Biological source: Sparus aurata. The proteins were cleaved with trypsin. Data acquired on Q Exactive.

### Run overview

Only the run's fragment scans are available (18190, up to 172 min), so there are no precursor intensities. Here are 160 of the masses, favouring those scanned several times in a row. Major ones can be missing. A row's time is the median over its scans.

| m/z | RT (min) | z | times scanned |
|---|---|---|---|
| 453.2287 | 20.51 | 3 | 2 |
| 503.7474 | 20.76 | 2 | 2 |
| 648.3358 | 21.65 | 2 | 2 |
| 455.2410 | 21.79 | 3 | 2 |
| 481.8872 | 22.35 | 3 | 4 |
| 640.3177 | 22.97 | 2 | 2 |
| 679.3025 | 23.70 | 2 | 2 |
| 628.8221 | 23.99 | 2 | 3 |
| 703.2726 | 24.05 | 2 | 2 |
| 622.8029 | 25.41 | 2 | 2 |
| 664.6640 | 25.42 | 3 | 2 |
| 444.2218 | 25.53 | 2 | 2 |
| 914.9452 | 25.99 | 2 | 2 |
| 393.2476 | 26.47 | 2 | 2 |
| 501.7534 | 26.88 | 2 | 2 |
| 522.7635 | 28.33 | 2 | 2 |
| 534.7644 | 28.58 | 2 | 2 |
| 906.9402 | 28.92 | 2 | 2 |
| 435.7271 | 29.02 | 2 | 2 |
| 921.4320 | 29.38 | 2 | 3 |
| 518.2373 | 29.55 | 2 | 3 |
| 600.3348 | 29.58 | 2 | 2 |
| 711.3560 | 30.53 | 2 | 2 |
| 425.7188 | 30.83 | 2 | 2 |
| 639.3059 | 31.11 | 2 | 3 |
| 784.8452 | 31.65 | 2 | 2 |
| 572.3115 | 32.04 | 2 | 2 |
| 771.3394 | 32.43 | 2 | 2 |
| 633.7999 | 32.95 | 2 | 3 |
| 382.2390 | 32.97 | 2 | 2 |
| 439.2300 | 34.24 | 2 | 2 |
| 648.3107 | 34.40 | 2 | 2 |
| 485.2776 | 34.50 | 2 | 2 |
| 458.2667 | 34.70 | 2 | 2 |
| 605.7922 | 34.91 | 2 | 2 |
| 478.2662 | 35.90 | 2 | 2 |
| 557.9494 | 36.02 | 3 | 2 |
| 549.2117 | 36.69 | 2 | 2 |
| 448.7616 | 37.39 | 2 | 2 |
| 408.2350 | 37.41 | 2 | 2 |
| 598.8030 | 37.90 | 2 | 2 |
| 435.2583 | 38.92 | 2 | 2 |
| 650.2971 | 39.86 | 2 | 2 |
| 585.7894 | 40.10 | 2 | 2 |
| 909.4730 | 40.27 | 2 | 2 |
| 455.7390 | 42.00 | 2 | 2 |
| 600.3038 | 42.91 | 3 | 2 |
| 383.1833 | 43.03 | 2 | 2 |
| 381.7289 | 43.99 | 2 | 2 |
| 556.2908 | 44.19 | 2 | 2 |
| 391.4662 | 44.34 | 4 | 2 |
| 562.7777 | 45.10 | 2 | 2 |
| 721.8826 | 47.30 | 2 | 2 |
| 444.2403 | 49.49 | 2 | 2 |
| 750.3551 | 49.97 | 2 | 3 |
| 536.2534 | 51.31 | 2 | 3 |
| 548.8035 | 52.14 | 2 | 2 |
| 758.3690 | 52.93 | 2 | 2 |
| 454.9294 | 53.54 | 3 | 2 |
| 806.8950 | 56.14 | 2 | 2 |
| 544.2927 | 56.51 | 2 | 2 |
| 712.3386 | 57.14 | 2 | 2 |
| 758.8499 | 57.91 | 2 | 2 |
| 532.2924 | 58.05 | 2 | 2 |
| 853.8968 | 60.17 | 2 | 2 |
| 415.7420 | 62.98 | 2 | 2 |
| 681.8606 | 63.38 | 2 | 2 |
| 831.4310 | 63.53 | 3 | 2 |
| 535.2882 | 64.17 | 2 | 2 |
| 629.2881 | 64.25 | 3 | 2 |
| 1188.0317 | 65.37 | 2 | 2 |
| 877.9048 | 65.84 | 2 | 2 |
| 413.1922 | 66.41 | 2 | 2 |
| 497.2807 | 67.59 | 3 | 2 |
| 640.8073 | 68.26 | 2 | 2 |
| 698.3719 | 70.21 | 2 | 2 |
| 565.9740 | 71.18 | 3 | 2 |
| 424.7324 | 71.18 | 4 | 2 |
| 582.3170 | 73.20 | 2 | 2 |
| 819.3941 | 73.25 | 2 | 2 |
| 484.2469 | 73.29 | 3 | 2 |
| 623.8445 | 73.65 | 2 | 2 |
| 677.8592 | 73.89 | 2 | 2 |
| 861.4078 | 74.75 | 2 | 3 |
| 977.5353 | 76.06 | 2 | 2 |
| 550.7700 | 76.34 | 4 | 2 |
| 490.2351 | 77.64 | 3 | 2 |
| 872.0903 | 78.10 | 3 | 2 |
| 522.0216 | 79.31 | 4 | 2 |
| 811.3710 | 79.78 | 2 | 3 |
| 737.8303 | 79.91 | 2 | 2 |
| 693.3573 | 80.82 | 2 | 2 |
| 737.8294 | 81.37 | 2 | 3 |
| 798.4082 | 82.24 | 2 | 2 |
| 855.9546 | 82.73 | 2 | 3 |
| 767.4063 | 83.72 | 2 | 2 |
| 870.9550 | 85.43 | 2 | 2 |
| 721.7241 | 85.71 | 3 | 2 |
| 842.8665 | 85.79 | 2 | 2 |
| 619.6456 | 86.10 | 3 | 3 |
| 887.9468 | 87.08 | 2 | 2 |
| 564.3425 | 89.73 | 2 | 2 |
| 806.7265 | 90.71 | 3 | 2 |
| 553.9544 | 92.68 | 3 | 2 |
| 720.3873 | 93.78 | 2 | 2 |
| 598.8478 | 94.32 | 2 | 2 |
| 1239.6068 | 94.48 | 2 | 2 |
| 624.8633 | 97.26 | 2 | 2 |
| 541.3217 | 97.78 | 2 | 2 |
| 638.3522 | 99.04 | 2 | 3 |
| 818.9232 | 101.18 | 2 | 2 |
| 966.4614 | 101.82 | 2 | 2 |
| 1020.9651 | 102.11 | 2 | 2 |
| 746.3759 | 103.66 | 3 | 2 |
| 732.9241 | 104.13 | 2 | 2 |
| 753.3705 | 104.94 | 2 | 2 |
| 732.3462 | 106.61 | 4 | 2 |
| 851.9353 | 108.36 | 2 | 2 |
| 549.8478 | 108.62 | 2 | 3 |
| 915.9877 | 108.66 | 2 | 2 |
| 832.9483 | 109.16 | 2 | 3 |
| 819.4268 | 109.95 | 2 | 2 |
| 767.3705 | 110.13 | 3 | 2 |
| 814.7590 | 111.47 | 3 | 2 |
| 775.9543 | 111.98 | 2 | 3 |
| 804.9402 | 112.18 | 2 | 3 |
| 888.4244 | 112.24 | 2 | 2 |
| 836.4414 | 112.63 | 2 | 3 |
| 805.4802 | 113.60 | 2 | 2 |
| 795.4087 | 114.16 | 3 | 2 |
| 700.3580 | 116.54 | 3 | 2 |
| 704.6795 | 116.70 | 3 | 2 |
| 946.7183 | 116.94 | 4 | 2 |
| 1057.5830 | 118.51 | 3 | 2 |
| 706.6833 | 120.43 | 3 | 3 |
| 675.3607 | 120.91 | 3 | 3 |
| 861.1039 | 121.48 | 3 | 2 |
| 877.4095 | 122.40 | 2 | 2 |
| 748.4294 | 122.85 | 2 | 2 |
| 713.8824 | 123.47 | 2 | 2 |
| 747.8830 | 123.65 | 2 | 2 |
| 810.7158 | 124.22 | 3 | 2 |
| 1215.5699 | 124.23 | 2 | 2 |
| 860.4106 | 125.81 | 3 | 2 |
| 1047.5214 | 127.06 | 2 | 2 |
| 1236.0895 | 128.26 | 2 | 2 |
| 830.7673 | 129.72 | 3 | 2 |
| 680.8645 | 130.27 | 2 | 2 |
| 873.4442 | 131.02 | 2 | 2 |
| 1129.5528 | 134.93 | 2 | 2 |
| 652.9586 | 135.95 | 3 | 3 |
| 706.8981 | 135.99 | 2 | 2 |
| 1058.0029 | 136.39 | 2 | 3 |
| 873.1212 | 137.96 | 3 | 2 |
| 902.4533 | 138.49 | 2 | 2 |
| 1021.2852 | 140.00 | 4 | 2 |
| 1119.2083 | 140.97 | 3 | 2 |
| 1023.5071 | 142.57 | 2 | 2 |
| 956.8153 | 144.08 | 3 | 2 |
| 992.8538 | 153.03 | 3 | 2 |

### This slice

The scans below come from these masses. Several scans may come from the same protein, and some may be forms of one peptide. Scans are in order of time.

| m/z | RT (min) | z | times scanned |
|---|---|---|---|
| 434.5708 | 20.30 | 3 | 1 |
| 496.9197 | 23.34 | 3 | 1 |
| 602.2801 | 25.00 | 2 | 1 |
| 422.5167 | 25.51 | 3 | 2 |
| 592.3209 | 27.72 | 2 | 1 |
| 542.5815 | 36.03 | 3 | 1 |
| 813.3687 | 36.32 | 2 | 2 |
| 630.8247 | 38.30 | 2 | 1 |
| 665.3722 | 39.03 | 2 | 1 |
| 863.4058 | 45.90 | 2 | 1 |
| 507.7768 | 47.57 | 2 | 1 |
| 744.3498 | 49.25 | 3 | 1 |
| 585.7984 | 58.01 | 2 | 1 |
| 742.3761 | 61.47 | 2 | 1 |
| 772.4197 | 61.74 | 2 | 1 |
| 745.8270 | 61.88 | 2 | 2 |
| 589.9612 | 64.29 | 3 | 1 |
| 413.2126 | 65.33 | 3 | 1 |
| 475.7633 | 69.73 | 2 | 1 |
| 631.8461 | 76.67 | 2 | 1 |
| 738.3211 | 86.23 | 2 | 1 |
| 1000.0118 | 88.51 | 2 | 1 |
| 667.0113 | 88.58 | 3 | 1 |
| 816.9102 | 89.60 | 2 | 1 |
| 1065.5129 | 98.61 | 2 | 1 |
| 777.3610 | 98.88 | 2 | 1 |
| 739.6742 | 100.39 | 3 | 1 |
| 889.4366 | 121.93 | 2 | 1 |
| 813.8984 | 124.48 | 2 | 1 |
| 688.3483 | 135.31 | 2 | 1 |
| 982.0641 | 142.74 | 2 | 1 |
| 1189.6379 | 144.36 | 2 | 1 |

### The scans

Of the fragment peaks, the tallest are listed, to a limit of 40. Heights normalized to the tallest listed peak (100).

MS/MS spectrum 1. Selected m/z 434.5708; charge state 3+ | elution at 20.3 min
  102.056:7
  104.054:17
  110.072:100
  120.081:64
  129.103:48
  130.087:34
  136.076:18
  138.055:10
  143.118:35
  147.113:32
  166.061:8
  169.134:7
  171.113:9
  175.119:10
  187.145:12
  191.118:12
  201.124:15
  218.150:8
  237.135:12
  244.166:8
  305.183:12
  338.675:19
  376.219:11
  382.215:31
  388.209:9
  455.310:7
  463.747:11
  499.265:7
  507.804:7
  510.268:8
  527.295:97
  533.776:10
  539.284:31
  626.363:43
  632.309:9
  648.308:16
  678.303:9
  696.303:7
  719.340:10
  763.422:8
Fragment assignments: 147.113 y1 | 218.150 y2 | 305.183 y3 | 376.219 y4 | 539.284 y5 | 338.675 y6^2+ | 388.209 y7^2+ | 527.295 b5 | 626.363 b6 | 763.422 b7 | 382.215 b7^2+ | 463.747 b8^2+ | 499.265 b9^2+ | 129.103 y1-H2O | 130.087 y1-NH3 | 201.124 y2-NH3 | 510.268 b5-NH3 | 533.776 b10-H2O^2+ | 237.135 int. VH | 110.072 immonium H | 136.076 immonium Y
Top candidate: RVVGDVHYASAK (prob. 0.99)
From: C-1-tetrahydrofolate synthase, cytoplasmic (MTHFD1, A0A671XDP2)

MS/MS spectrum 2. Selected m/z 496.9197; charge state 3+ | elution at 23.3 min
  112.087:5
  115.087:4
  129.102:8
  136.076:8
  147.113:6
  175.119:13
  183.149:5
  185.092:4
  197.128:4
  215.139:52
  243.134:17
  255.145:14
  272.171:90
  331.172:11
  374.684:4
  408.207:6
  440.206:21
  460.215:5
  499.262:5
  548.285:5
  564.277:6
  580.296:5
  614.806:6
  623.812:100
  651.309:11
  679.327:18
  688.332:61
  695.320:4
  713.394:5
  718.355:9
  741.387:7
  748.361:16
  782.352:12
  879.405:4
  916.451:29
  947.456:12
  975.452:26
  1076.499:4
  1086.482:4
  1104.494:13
Fragment assignments: 175.119 y1 | 272.171 y2 | 564.277 y4 | 651.309 y5 | 748.361 y6 | 374.684 y6^2+ | 916.451 y8 | 580.296 y10^2+ | 623.812 y11^2+ | 688.332 y12^2+ | 243.134 b2 | 741.387 b7 | 255.145 y2-NH3 | 614.806 y11-H2O^2+ | 679.327 y12-H2O^2+ | 215.139 a2 | 713.394 a7 | 185.092 int. PS | 331.172 int. SSR | 460.215 int. ESSR | 112.087 immonium R-NH3 | 136.076 immonium Y
Top candidate: LESSRPAPSYEPR (prob. 0.99)
From: Complement C3-like (LOC115582874, A0A671YQN5)

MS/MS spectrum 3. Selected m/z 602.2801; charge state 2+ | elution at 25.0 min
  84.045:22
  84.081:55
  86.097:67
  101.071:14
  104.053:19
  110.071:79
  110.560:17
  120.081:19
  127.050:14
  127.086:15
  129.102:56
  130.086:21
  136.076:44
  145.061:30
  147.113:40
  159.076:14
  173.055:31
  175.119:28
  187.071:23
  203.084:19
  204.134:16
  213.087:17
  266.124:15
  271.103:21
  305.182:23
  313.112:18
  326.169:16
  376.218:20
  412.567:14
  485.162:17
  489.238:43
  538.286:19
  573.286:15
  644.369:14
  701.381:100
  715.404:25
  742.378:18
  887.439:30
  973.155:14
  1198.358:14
Fragment assignments: 147.113 y1 | 204.134 y2 | 305.182 y3 | 376.218 y4 | 701.381 y7 | 887.439 y9 | 173.055 b2 | 129.102 y1-H2O | 130.086 y1-NH3 | 485.162 b6-H2O | 145.061 a2 | 326.169 int. PDI | 84.045 immonium E-H2O | 84.081 immonium K-NH3 | 86.097 immonium L/I
Top candidate: GDGSGEPDIATGK (prob. 0.99)
From: poly(ADP-ribose) glycohydrolase (pargl, A0A671YJW5)

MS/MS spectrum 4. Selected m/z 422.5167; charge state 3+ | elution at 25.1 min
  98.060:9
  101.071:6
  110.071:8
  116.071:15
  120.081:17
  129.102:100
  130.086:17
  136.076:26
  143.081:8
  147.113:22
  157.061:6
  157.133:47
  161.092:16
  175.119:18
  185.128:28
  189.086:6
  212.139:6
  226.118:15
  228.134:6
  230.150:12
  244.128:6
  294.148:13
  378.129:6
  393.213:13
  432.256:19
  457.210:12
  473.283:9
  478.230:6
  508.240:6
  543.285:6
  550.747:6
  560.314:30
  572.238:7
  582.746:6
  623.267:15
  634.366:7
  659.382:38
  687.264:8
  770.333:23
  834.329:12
Fragment assignments: 147.113 y1 | 294.148 y2 | 457.210 y3 | 572.238 y4 | 687.264 y5 | 834.329 y6 | 582.746 y9^2+ | 189.086 b2 | 129.102 y1-H2O | 130.086 y1-NH3 | 230.150 y2-CH4SO | 393.213 y3-CH4SO | 508.240 y4-CH4SO | 623.267 y5-CH4SO | 770.333 y6-CH4SO | 550.747 y9-CH4SO^2+ | 161.092 a2 | 378.129 int. FDD | 478.230 int. SDKF | 120.081 immonium F | 136.076 immonium Y
Top candidate: TSDKFDDYM[+15.9949]K (prob. 0.99)
From: Cellular retinoic acid-binding protein 1 (H-FABP, M9P0N9)

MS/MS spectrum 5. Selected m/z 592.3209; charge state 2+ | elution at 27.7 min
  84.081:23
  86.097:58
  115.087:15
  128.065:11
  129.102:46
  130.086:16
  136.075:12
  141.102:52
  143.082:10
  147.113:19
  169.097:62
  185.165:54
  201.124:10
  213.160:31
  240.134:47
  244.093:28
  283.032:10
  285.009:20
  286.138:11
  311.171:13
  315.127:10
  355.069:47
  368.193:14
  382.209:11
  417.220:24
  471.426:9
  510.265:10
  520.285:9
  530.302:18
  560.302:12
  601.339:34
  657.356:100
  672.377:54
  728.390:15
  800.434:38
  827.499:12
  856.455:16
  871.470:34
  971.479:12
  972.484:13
Fragment assignments: 147.113 y1 | 560.302 y6 | 657.356 y7 | 728.390 y8 | 856.455 y10 | 971.479 y11 | 213.160 b2 | 129.102 y1-H2O | 130.086 y1-NH3 | 185.165 a2 | 240.134 int. AAP | 244.093 int. DGA | 286.138 int. LDG | 315.127 int. DGAA | 84.081 immonium K-NH3 | 86.097 immonium L/I | 972.484 y11 M+1
Top candidate: VLDGAAPPATSGK (prob. 0.99)
From: Kinectin 1 (KTN1, A0A671USX8)

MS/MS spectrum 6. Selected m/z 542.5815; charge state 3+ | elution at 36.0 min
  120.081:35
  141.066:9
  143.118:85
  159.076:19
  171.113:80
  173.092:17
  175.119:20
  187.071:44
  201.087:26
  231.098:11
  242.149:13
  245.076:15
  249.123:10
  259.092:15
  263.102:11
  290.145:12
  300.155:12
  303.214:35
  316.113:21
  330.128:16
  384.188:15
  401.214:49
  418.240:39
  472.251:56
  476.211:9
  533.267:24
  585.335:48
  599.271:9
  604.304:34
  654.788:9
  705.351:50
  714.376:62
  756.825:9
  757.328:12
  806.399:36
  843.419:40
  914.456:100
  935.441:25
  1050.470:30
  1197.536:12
Fragment assignments: 303.214 y2 | 418.240 y3 | 533.267 y4 | 604.304 y5 | 705.351 y6 | 806.399 y7 | 935.441 y8 | 1050.470 y9 | 1197.536 y10 | 599.271 y10^2+ | 756.825 y13^2+ | 171.113 b2 | 300.155 b3 | 401.214 y3-NH3 | 654.788 y11-H2O^2+ | 143.118 a2 | 159.076 int. GE-CO | 173.092 int. TA | 187.071 int. GE | 231.098 int. ET | 245.076 int. DE | 259.092 int. EE | 263.102 int. FD | 316.113 int. GEE | 120.081 immonium F | 757.328 y13^2+ M+1
Top candidate: LGEEFDETTADDRK (prob. 0.99)
From: Cellular retinoic acid-binding protein 1 (H-FABP, M9P0N9)

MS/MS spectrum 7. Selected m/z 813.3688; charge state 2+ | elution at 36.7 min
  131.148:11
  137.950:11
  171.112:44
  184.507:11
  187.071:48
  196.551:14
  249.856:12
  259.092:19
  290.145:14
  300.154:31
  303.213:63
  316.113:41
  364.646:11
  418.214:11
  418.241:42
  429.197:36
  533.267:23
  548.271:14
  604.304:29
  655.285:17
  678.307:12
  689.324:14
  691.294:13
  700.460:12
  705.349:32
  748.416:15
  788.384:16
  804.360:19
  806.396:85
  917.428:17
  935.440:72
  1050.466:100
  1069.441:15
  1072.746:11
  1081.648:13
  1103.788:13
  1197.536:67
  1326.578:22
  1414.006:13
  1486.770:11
The same neutral mass as scan 6, in a different charge state. Shared peaks include scan 6's y3, y4, y5, y6, y7, y8, y9 and y10.
Fragment assignments: 303.213 y2 | 418.241 y3 | 533.267 y4 | 604.304 y5 | 705.349 y6 | 806.396 y7 | 935.440 y8 | 1050.466 y9 | 1197.536 y10 | 1326.578 y11 | 171.112 b2 | 300.154 b3 | 429.197 b4 | 691.294 b6 | 788.384 y7-H2O | 917.428 y8-H2O | 655.285 y11-NH3^2+ | 804.360 p-H2O^2+ | 187.071 int. GE | 259.092 int. EE | 316.113 int. GEE
Top candidate: LGEEFDETTADDRK (prob. 0.99)
From: Cellular retinoic acid-binding protein 1 (H-FABP, M9P0N9)

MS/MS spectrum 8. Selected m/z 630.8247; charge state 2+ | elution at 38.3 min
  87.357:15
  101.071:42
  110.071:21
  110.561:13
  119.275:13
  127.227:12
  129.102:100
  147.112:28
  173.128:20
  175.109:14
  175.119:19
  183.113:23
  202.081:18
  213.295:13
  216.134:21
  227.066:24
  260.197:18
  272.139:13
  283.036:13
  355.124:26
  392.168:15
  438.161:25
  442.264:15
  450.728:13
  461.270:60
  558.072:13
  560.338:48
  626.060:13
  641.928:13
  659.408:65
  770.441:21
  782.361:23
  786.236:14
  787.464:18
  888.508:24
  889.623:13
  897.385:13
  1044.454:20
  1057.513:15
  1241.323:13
Fragment assignments: 147.112 y1 | 260.197 y2 | 461.270 y4 | 560.338 y5 | 659.408 y6 | 787.464 y7 | 888.508 y8 | 129.102 y1-H2O | 770.441 y7-NH3 | 227.066 b2-H2O | 355.124 b3-H2O | 782.361 b7-H2O | 101.071 immonium Q
Top candidate: EDQTQVVSNLK (prob. 0.99)
From: Talin 1 (TLN1, A0A671YDV1)

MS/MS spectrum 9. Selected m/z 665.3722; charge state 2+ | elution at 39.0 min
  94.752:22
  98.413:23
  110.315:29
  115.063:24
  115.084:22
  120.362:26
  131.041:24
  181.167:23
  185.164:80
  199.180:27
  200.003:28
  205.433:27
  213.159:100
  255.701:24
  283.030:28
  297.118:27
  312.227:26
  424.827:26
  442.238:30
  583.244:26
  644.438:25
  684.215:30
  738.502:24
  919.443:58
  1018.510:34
Fragment assignments: 919.443 y8 | 1018.510 y9 | 213.159 b2 | 312.227 b3 | 185.164 a2
Top candidate: IVVVNESSQNIK (prob. 0.90)
From: Endoribonuclease LACTB2 (LACTB2, A0A671Z1S3)

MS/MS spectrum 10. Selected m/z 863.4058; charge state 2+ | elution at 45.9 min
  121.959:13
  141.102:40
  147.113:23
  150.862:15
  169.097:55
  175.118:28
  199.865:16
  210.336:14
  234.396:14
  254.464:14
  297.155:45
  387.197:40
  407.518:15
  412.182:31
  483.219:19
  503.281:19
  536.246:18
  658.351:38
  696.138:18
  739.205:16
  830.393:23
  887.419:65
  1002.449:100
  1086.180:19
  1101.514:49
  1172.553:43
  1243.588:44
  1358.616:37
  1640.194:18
Fragment assignments: -
Top candidate: no reliable match

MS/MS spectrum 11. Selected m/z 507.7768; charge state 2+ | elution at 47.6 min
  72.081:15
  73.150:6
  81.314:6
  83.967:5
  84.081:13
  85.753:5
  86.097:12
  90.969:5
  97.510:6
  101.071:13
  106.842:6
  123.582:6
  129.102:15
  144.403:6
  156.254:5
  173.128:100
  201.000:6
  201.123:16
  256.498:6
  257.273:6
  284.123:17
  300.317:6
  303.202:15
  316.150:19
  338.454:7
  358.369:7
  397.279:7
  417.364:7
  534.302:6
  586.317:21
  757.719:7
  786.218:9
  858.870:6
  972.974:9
Fragment assignments: 303.202 y3 | 586.317 y6 | 201.123 b2 | 316.150 b3 | 129.102 y1-H2O | 173.128 a2 | 284.123 int. PGE | 72.081 immonium V | 84.081 immonium K-NH3 | 86.097 immonium L/I
Top candidate: TVDLPGEVGK (prob. 0.90)
From: C-1-tetrahydrofolate synthase, cytoplasmic (MTHFD1, A0A671XDP2)

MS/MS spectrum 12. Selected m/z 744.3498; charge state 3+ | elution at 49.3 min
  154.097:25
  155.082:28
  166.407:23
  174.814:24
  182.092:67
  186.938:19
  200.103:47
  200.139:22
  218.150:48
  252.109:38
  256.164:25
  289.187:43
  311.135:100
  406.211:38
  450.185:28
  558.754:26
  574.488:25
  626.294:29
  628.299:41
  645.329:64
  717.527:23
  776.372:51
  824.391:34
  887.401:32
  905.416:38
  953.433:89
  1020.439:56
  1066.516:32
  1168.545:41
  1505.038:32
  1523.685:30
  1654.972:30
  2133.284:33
Fragment assignments: 218.150 y2 | 289.187 y3 | 645.329 y6 | 776.372 y7 | 905.416 y8 | 1020.439 y9 | 200.103 b2 | 200.139 y2-H2O | 628.299 y6-NH3 | 887.401 y8-H2O | 182.092 b2-H2O | 311.135 b3-NH3 | 824.391 b7-NH3 | 953.433 b8-NH3 | 1066.516 b9-NH3
Top candidate: QAQLERDELQDEMNNQAAK (prob. 0.90)
From: Myosin-9 (MYH9, A0A671YF00)

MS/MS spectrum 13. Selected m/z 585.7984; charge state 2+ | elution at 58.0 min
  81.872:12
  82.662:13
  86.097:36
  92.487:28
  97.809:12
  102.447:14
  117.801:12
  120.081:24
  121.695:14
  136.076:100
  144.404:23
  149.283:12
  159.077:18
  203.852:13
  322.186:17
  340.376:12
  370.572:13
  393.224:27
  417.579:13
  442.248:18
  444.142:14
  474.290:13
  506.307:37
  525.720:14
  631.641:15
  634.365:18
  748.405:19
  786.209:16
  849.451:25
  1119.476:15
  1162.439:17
Fragment assignments: 322.186 y2 | 393.224 y3 | 506.307 y4 | 634.365 y5 | 748.405 y6 | 849.451 y7 | 159.077 b2 | 86.097 immonium L/I | 120.081 immonium F | 136.076 immonium Y
Top candidate: TGYTNQLAFR (prob. 0.99)
From: Complement C3-like (LOC115582874, A0A671YQN5)

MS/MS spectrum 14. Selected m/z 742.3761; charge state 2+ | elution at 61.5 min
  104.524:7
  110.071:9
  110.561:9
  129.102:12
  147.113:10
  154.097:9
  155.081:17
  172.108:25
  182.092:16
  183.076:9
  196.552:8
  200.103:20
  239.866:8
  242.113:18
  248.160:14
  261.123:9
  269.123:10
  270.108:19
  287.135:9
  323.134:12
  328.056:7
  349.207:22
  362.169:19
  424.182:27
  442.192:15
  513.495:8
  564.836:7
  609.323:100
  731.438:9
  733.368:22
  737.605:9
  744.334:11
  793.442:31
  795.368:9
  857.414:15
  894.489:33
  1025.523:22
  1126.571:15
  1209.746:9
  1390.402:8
Fragment assignments: 147.113 y1 | 248.160 y2 | 349.207 y3 | 609.323 y5 | 793.442 y7 | 894.489 y8 | 1025.523 y9 | 1126.571 y10 | 200.103 b2 | 287.135 b3 | 129.102 y1-H2O | 182.092 b2-H2O | 183.076 b2-NH3 | 269.123 b3-H2O | 270.108 b3-NH3 | 442.192 b5-NH3 | 744.334 b8-H2O | 857.414 b9-H2O | 172.108 a2 | 733.368 p-H2O^2+ | 261.123 int. PY | 362.169 int. PYT
Top candidate: QASATMTALPYTTK (prob. 0.99)
From: Complement C3-like (LOC115582874, A0A671YQN5)

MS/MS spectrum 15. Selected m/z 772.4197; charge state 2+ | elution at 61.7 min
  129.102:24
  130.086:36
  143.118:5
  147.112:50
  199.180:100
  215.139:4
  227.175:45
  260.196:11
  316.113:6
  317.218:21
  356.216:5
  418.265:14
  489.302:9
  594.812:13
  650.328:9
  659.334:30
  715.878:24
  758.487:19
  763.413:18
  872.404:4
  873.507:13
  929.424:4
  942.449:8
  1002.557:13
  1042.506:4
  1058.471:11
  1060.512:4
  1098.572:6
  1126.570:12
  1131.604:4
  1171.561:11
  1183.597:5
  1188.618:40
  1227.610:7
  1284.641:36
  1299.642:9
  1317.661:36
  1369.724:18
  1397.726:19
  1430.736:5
Fragment assignments: 147.112 y1 | 260.196 y2 | 317.218 y3 | 418.265 y4 | 489.302 y5 | 758.487 y7 | 873.507 y8 | 1002.557 y9 | 1131.604 y10 | 1188.618 y11 | 594.812 y11^2+ | 1317.661 y12 | 659.334 y12^2+ | 1430.736 y13 | 715.878 y13^2+ | 227.175 b2 | 356.216 b3 | 942.449 b8 | 1126.570 b10 | 1227.610 b11 | 1284.641 b12 | 1397.726 b13 | 129.102 y1-H2O | 130.086 y1-NH3 | 1299.642 y12-H2O | 650.328 y12-H2O^2+ | 199.180 a2 | 1098.572 a10 | 1369.724 a13 | 763.413 p-H2O^2+ | 316.113 int. EGE
Top candidate: LLEGEEDRLATGIK (prob. 0.99)
From: Cytoskeletal type II keratin 8 (A0A1S6JYS2)

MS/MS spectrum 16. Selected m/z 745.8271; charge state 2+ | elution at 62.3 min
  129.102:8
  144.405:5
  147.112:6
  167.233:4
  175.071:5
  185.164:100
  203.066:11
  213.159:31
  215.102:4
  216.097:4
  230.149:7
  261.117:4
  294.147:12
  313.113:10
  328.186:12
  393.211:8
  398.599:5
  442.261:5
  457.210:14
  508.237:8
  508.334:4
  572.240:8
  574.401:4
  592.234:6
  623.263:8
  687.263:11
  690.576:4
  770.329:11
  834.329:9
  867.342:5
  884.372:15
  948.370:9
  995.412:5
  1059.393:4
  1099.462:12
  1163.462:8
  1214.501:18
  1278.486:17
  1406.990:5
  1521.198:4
Fragment assignments: 147.112 y1 | 294.147 y2 | 457.210 y3 | 572.240 y4 | 687.263 y5 | 834.329 y6 | 948.370 y7 | 1163.462 y9 | 1278.486 y10 | 213.159 b2 | 328.186 b3 | 129.102 y1-H2O | 230.149 y2-CH4SO | 393.211 y3-CH4SO | 508.237 y4-CH4SO | 623.263 y5-CH4SO | 770.329 y6-CH4SO | 884.372 y7-CH4SO | 1099.462 y9-CH4SO | 185.164 a2 | 175.071 int. DS-CO | 203.066 int. DS | 215.102 int. VD | 216.097 int. SQ
Top candidate: LVDSQNFDDYM[+15.9949]K (prob. 0.99)
From: Cellular retinoic acid-binding protein 1 (FABP7, A0A671TSV1)

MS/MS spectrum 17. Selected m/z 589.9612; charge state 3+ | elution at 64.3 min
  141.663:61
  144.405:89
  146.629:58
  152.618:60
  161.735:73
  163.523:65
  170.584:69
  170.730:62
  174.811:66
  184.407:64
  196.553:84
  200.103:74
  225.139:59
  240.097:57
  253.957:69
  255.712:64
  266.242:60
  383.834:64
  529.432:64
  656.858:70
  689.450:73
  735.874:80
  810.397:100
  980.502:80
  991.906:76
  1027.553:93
Fragment assignments: 1027.553 y10 | 200.103 b2
Top candidate: AQVTGHM[+15.9949]GPDQLDAALK (prob. 0.60)
From: Malate dehydrogenase (MDH2, A0A671X6Z0), if the peptide is right

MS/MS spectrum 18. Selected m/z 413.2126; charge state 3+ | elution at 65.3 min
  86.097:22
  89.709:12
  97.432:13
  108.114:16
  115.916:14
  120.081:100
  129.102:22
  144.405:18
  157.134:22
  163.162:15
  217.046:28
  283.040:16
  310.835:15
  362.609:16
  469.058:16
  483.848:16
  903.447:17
Fragment assignments: -
Top candidate: no peptide assigned

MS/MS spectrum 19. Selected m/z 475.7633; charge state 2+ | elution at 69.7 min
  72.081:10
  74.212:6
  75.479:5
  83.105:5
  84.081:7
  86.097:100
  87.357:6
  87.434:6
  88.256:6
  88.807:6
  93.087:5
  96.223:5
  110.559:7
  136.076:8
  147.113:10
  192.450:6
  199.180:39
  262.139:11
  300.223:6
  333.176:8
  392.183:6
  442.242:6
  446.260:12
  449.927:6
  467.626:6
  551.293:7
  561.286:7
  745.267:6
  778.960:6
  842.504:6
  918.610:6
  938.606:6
Fragment assignments: 147.113 y1 | 262.139 y2 | 333.176 y3 | 446.260 y4 | 561.286 y5 | 199.180 a2 | 392.183 int. LYD | 84.081 immonium K-NH3 | 86.097 immonium L/I | 136.076 immonium Y
Top candidate: LLYDLADK (prob. 0.99)
From: Electron transfer flavoprotein subunit alpha, mitochondrial (ETFA, A0A671XRW6)

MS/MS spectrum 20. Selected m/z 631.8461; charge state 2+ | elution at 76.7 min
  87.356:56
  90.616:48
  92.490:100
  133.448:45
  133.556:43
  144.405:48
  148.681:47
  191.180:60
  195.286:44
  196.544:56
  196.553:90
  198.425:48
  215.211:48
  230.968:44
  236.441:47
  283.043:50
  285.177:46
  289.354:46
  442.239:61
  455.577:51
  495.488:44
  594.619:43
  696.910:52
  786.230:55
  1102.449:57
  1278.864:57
Fragment assignments: 442.239 b4
Top candidate: SRPTGLVTFER (prob. 0.60)
From: poly(ADP-ribose) glycohydrolase (pargl, A0A671YJW5), if the peptide is right

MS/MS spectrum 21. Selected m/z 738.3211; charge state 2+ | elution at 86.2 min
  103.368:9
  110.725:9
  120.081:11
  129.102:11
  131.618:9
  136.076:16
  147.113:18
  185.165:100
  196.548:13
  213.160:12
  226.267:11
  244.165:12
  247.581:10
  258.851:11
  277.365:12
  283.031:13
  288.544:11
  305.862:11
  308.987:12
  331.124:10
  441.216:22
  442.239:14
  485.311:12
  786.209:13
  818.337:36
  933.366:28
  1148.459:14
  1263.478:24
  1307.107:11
Fragment assignments: 147.113 y1 | 441.216 y3 | 818.337 y6 | 1148.459 y9 | 1263.478 y10 | 213.160 b2 | 129.102 y1-H2O | 185.165 a2 | 331.124 int. SEN | 120.081 immonium F | 136.076 immonium Y
Top candidate: LVDSENFDDYMK (prob. 0.90)
From: a variant or close relative of Cellular retinoic acid-binding protein 1 (H-FABP, M9P0N9)

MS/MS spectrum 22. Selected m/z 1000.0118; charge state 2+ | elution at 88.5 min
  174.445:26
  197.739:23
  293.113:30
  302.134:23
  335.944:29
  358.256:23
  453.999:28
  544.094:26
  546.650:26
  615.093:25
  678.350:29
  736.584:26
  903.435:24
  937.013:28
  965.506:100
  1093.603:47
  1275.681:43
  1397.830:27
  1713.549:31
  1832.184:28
Fragment assignments: 965.506 y8 | 1093.603 y9 | 293.113 b2 | 1275.681 y11-NH3 | 302.134 int. AET
Top candidate: EYAETLQAKPEFQAFVK (prob. 0.60)
From: Apolipoprotein A-II (apoa2, A0A671WM58), if the peptide is right

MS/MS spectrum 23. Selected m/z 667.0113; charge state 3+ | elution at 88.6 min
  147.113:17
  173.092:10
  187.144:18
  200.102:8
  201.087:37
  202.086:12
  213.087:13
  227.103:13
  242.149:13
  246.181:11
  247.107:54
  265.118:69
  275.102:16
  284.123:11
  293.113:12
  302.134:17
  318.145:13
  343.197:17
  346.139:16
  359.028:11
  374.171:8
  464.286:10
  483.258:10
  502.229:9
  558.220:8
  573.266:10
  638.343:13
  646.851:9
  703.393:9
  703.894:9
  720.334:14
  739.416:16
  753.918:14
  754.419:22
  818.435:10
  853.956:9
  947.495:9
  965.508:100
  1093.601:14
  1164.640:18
Fragment assignments: 147.113 y1 | 246.181 y2 | 464.286 y4 | 739.416 y6 | 965.508 y8 | 483.258 y8^2+ | 1093.601 y9 | 1164.640 y10 | 646.851 y11^2+ | 703.393 y12^2+ | 753.918 y13^2+ | 818.435 y14^2+ | 853.956 y15^2+ | 293.113 b2 | 947.495 y8-H2O | 638.343 y11-NH3^2+ | 275.102 b2-H2O | 346.139 b3-H2O | 265.118 a2 | 173.092 int. AE-CO | 200.102 int. QA | 201.087 int. AE | 227.103 int. PE | 242.149 int. LQ | 284.123 int. AET-H2O | 302.134 int. AET | 343.197 int. TLQ | 374.171 int. PEF | 502.229 int. PEFQ | 573.266 int. PEFQA | 720.334 int. PEFQAF | 703.894 y12^2+ M+1 | 754.419 y13^2+ M+1
Top candidate: EYAETLQAKPEFQAFVK (prob. 0.99)
From: Apolipoprotein A-II (apoa2, A0A671WM58)

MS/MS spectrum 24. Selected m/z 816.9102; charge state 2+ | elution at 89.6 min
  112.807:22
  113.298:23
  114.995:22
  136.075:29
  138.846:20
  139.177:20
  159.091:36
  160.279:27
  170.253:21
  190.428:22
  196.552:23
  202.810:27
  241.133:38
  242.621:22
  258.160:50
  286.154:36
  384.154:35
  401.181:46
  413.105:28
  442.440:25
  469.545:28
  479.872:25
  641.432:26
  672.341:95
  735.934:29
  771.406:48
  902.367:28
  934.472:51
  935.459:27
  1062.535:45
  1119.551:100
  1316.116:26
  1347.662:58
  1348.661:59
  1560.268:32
Fragment assignments: 672.341 y6 | 771.406 y7 | 934.472 y8 | 1062.535 y10 | 1119.551 y11 | 1347.662 y13 | 286.154 b2 | 401.181 b3 | 258.160 a2 | 136.075 immonium Y | 159.091 immonium W | 1348.661 y13 M+1
Top candidate: WVDLGGAYVGPTQNR (prob. 0.99)
From: Amine oxidase (mao, A0A671TPY8)

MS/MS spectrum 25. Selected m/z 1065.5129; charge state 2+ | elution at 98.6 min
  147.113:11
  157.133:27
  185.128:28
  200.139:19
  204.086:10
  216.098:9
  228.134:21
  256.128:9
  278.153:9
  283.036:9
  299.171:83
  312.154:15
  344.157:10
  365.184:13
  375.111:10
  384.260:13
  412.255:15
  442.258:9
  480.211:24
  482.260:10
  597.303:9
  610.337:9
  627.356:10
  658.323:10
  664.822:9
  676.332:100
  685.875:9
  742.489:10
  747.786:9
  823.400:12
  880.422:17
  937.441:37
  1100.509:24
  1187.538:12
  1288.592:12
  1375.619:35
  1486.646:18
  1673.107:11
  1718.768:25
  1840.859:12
Fragment assignments: 147.113 y1 | 278.153 y2 | 365.184 y3 | 480.211 y4 | 676.332 y6 | 823.400 y7 | 880.422 y8 | 937.441 y9 | 1100.509 y10 | 1187.538 y11 | 1288.592 y12 | 1375.619 y13 | 1718.768 y16 | 185.128 b2 | 299.171 b3 | 412.255 b4 | 658.323 y6-H2O | 1486.646 y14-NH3 | 482.260 b5-NH3 | 157.133 a2 | 384.260 a4 | 200.139 int. IN-CO | 216.098 int. SQ | 228.134 int. IN | 312.154 int. PVD | 344.157 int. SQQ
Top candidate: AINISQQSTSYGGFPVDSMK (prob. 0.99)
From: Cytoskeletal type II keratin 8 (A0A1S6JYS2)

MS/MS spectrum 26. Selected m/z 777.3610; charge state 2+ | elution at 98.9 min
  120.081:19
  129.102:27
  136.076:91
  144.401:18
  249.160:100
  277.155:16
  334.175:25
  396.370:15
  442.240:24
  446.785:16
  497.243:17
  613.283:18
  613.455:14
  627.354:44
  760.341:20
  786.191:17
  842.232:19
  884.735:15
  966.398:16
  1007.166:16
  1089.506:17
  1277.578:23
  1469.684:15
Fragment assignments: 613.283 y5 | 760.341 y6 | 1089.506 y9 | 1277.578 y11 | 277.155 b2 | 334.175 b3 | 129.102 y1-H2O | 249.160 a2 | 120.081 immonium F | 136.076 immonium Y
Top candidate: YIGMVETFSSYEK (prob. 0.85)
From: Si:ch211-93g23.2 (LOC115576828, A0A671Y8Z8)

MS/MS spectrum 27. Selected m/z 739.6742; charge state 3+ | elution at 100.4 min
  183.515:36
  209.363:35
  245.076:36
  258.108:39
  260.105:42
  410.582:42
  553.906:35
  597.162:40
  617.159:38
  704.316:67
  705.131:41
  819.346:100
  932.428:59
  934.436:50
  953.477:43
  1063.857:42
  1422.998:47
Fragment assignments: 704.316 y6 | 819.346 y7 | 932.428 y8 | 260.105 b2
Top candidate: MQQNIGDLEQQLDEEEAAR (prob. 0.60)
From: Myosin-9 (MYH9, A0A671YF00), if the peptide is right

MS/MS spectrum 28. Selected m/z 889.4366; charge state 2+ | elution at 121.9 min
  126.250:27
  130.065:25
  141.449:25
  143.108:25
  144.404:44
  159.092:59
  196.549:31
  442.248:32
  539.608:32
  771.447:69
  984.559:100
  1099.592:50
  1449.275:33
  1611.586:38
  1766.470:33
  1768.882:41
Fragment assignments: 771.447 y6 | 984.559 y9 | 1099.592 y10 | 159.092 immonium W
Top candidate: WTNNYDGGVSPLLWR (prob. 0.60)
From: Protein-glutamine gamma-glutamyltransferase 2 (TGM2, A0A671XHI6), if the peptide is right

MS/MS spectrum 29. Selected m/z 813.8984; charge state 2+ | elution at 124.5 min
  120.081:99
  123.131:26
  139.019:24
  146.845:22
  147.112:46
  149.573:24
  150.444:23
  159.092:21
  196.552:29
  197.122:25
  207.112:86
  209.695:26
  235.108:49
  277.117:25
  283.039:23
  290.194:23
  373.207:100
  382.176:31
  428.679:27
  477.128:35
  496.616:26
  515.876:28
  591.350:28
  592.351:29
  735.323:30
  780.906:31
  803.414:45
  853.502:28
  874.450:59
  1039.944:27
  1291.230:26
Fragment assignments: 147.112 y1 | 373.207 y3 | 803.414 y7 | 874.450 y8 | 235.108 b2 | 382.176 b3 | 207.112 a2 | 277.117 int. FE | 120.081 immonium F
Top candidate: SFFEELATESIPEK (prob. 0.90)
From: ATP-binding cassette sub-family F member 1 (ABCF1, A0A671U290)

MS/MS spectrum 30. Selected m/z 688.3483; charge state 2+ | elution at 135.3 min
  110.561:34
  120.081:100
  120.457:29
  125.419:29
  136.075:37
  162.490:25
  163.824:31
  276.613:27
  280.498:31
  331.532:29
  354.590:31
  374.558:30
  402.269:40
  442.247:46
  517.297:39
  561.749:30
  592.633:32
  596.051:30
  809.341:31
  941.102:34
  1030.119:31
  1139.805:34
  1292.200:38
Fragment assignments: 402.269 y4 | 517.297 y5 | 120.081 immonium F
Top candidate: EPFEGWLDLAAK (prob. 0.60)
From: Si:dkey-267n13.1 (zgc:110239, A0A671UJQ7), if the peptide is right

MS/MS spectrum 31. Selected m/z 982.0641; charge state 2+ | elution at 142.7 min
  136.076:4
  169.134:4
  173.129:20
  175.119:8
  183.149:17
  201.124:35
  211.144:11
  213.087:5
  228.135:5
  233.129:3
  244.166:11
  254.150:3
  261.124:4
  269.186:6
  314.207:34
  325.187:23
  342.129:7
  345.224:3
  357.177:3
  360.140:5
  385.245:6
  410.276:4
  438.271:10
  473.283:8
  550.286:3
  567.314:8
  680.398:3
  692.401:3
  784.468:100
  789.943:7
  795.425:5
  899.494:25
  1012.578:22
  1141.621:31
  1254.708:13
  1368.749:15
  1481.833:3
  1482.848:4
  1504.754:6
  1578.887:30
Fragment assignments: 175.119 y1 | 345.224 y3 | 473.283 y4 | 784.468 y7 | 899.494 y8 | 1012.578 y9 | 1141.621 y10 | 1254.708 y11 | 1368.749 y12 | 1481.833 y13 | 1578.887 y14 | 789.943 y14^2+ | 201.124 b2 | 314.207 b3 | 385.245 b4 | 692.401 b7-NH3 | 173.129 a2 | 183.149 int. PL-CO | 211.144 int. PL | 213.087 int. DP | 228.135 int. LN | 325.187 int. PLN | 357.177 int. NLE | 438.271 int. PLNL | 567.314 int. PLNLE | 680.398 int. PLNLEI | 1482.848 y13 M+1
Top candidate: SLLAPLNLEIDPTIQAVR (prob. 0.99)
From: Cytoskeletal type II keratin 8 (A0A1S6JYS2)

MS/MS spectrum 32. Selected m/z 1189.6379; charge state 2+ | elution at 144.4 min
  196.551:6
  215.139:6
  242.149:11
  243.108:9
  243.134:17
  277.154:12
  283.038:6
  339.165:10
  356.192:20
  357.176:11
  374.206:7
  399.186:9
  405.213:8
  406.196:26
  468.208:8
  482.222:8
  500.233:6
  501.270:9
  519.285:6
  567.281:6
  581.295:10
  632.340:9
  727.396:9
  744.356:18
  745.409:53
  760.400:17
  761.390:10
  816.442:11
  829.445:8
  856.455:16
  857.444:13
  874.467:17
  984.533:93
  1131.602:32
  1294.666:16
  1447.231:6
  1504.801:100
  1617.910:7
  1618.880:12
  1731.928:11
Fragment assignments: 745.409 y7 | 816.442 y8 | 984.533 y10 | 1131.602 y11 | 1294.666 y12 | 1504.801 y14 | 1731.928 y16 | 243.134 b2 | 406.196 b3 | 519.285 b4 | 761.390 b6 | 874.467 b7 | 727.396 y7-H2O | 501.270 b4-H2O | 744.356 b6-NH3 | 856.455 b7-H2O | 857.444 b7-NH3 | 215.139 a2 | 242.149 int. LQ | 243.108 int. QN | 277.154 int. LY | 356.192 int. LQN | 374.206 int. PLY | 399.186 int. APTE | 405.213 int. YLQ | 500.233 int. PTEAT
Top candidate: ELYLQNLPLYFPAAPTEATVK (prob. 0.99)
From: Mono-ADP ribosylhydrolase 1 (MACROD1, A0A671X1P6)

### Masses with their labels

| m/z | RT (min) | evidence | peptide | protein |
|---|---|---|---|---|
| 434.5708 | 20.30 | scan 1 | RVVGDVHYASAK | MTHFD1 |
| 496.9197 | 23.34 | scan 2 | LESSRPAPSYEPR | Complement C3-like (A0A671YQN5) |
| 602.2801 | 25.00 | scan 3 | GDGSGEPDIATGK | pargl |
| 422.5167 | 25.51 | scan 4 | TSDKFDDYM[+15.9949]K | H-FABP |
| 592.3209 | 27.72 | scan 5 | VLDGAAPPATSGK | KTN1 |
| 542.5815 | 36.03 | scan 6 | LGEEFDETTADDRK | H-FABP |
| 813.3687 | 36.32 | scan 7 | LGEEFDETTADDRK | H-FABP |
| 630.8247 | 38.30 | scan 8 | EDQTQVVSNLK | TLN1 |
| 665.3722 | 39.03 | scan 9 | IVVVNESSQNIK | LACTB2 |
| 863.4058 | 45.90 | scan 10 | not assigned | - |
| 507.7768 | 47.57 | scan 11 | TVDLPGEVGK | MTHFD1 |
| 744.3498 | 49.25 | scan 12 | QAQLERDELQDEMNNQAAK | MYH9 |
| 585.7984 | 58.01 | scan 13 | TGYTNQLAFR | Complement C3-like (A0A671YQN5) |
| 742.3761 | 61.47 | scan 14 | QASATMTALPYTTK | Complement C3-like (A0A671YQN5) |
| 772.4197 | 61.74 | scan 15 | LLEGEEDRLATGIK | Cytoskeletal type II keratin 8 (A0A1S6JYS2) |
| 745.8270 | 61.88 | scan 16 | LVDSQNFDDYM[+15.9949]K | FABP7 |
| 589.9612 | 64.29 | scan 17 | AQVTGHM[+15.9949]GPDQLDAALK (uncertain) | MDH2, if the peptide is right |
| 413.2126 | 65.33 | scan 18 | not assigned | - |
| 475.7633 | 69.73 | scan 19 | LLYDLADK | ETFA |
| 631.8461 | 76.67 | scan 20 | SRPTGLVTFER (uncertain) | pargl, if the peptide is right |
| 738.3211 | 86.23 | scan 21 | LVDSENFDDYMK | a variant or close relative of H-FABP |
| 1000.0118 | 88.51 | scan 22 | EYAETLQAKPEFQAFVK (uncertain) | apoa2, if the peptide is right |
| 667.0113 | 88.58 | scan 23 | EYAETLQAKPEFQAFVK | apoa2 |
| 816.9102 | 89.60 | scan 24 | WVDLGGAYVGPTQNR | mao |
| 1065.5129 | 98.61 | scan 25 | AINISQQSTSYGGFPVDSMK | Cytoskeletal type II keratin 8 (A0A1S6JYS2) |
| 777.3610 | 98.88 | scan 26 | YIGMVETFSSYEK | Si:ch211-93g23.2 (A0A671Y8Z8) |
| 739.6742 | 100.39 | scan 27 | MQQNIGDLEQQLDEEEAAR (uncertain) | MYH9, if the peptide is right |
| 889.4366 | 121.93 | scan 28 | WTNNYDGGVSPLLWR (uncertain) | TGM2, if the peptide is right |
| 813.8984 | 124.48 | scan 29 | SFFEELATESIPEK | ABCF1 |
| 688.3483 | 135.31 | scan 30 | EPFEGWLDLAAK (uncertain) | Si:dkey-267n13.1 (A0A671UJQ7), if the peptide is right |
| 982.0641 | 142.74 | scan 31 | SLLAPLNLEIDPTIQAVR | Cytoskeletal type II keratin 8 (A0A1S6JYS2) |
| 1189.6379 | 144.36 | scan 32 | ELYLQNLPLYFPAAPTEATVK | MACROD1 |

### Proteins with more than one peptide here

- Scans 1 and 11: 2 peptides of C-1-tetrahydrofolate synthase, cytoplasmic (MTHFD1, A0A671XDP2). These scans cover residues 198-207 and 250-261 of its 934 residues.
- Scans 2, 13 and 14: 3 peptides of Complement C3-like (LOC115582874, A0A671YQN5). These scans cover residues 439-452, 558-570 and 1049-1058 of its 1660 residues.
- Scans 4, 6, 7 and 21: 3 peptides of Cellular retinoic acid-binding protein 1 (H-FABP, M9P0N9) or of its close relatives.
- Scans 15, 25 and 31: 3 peptides of Cytoskeletal type II keratin 8 (A0A1S6JYS2). These scans cover residues 101-118 and 424-457 of its 540 residues.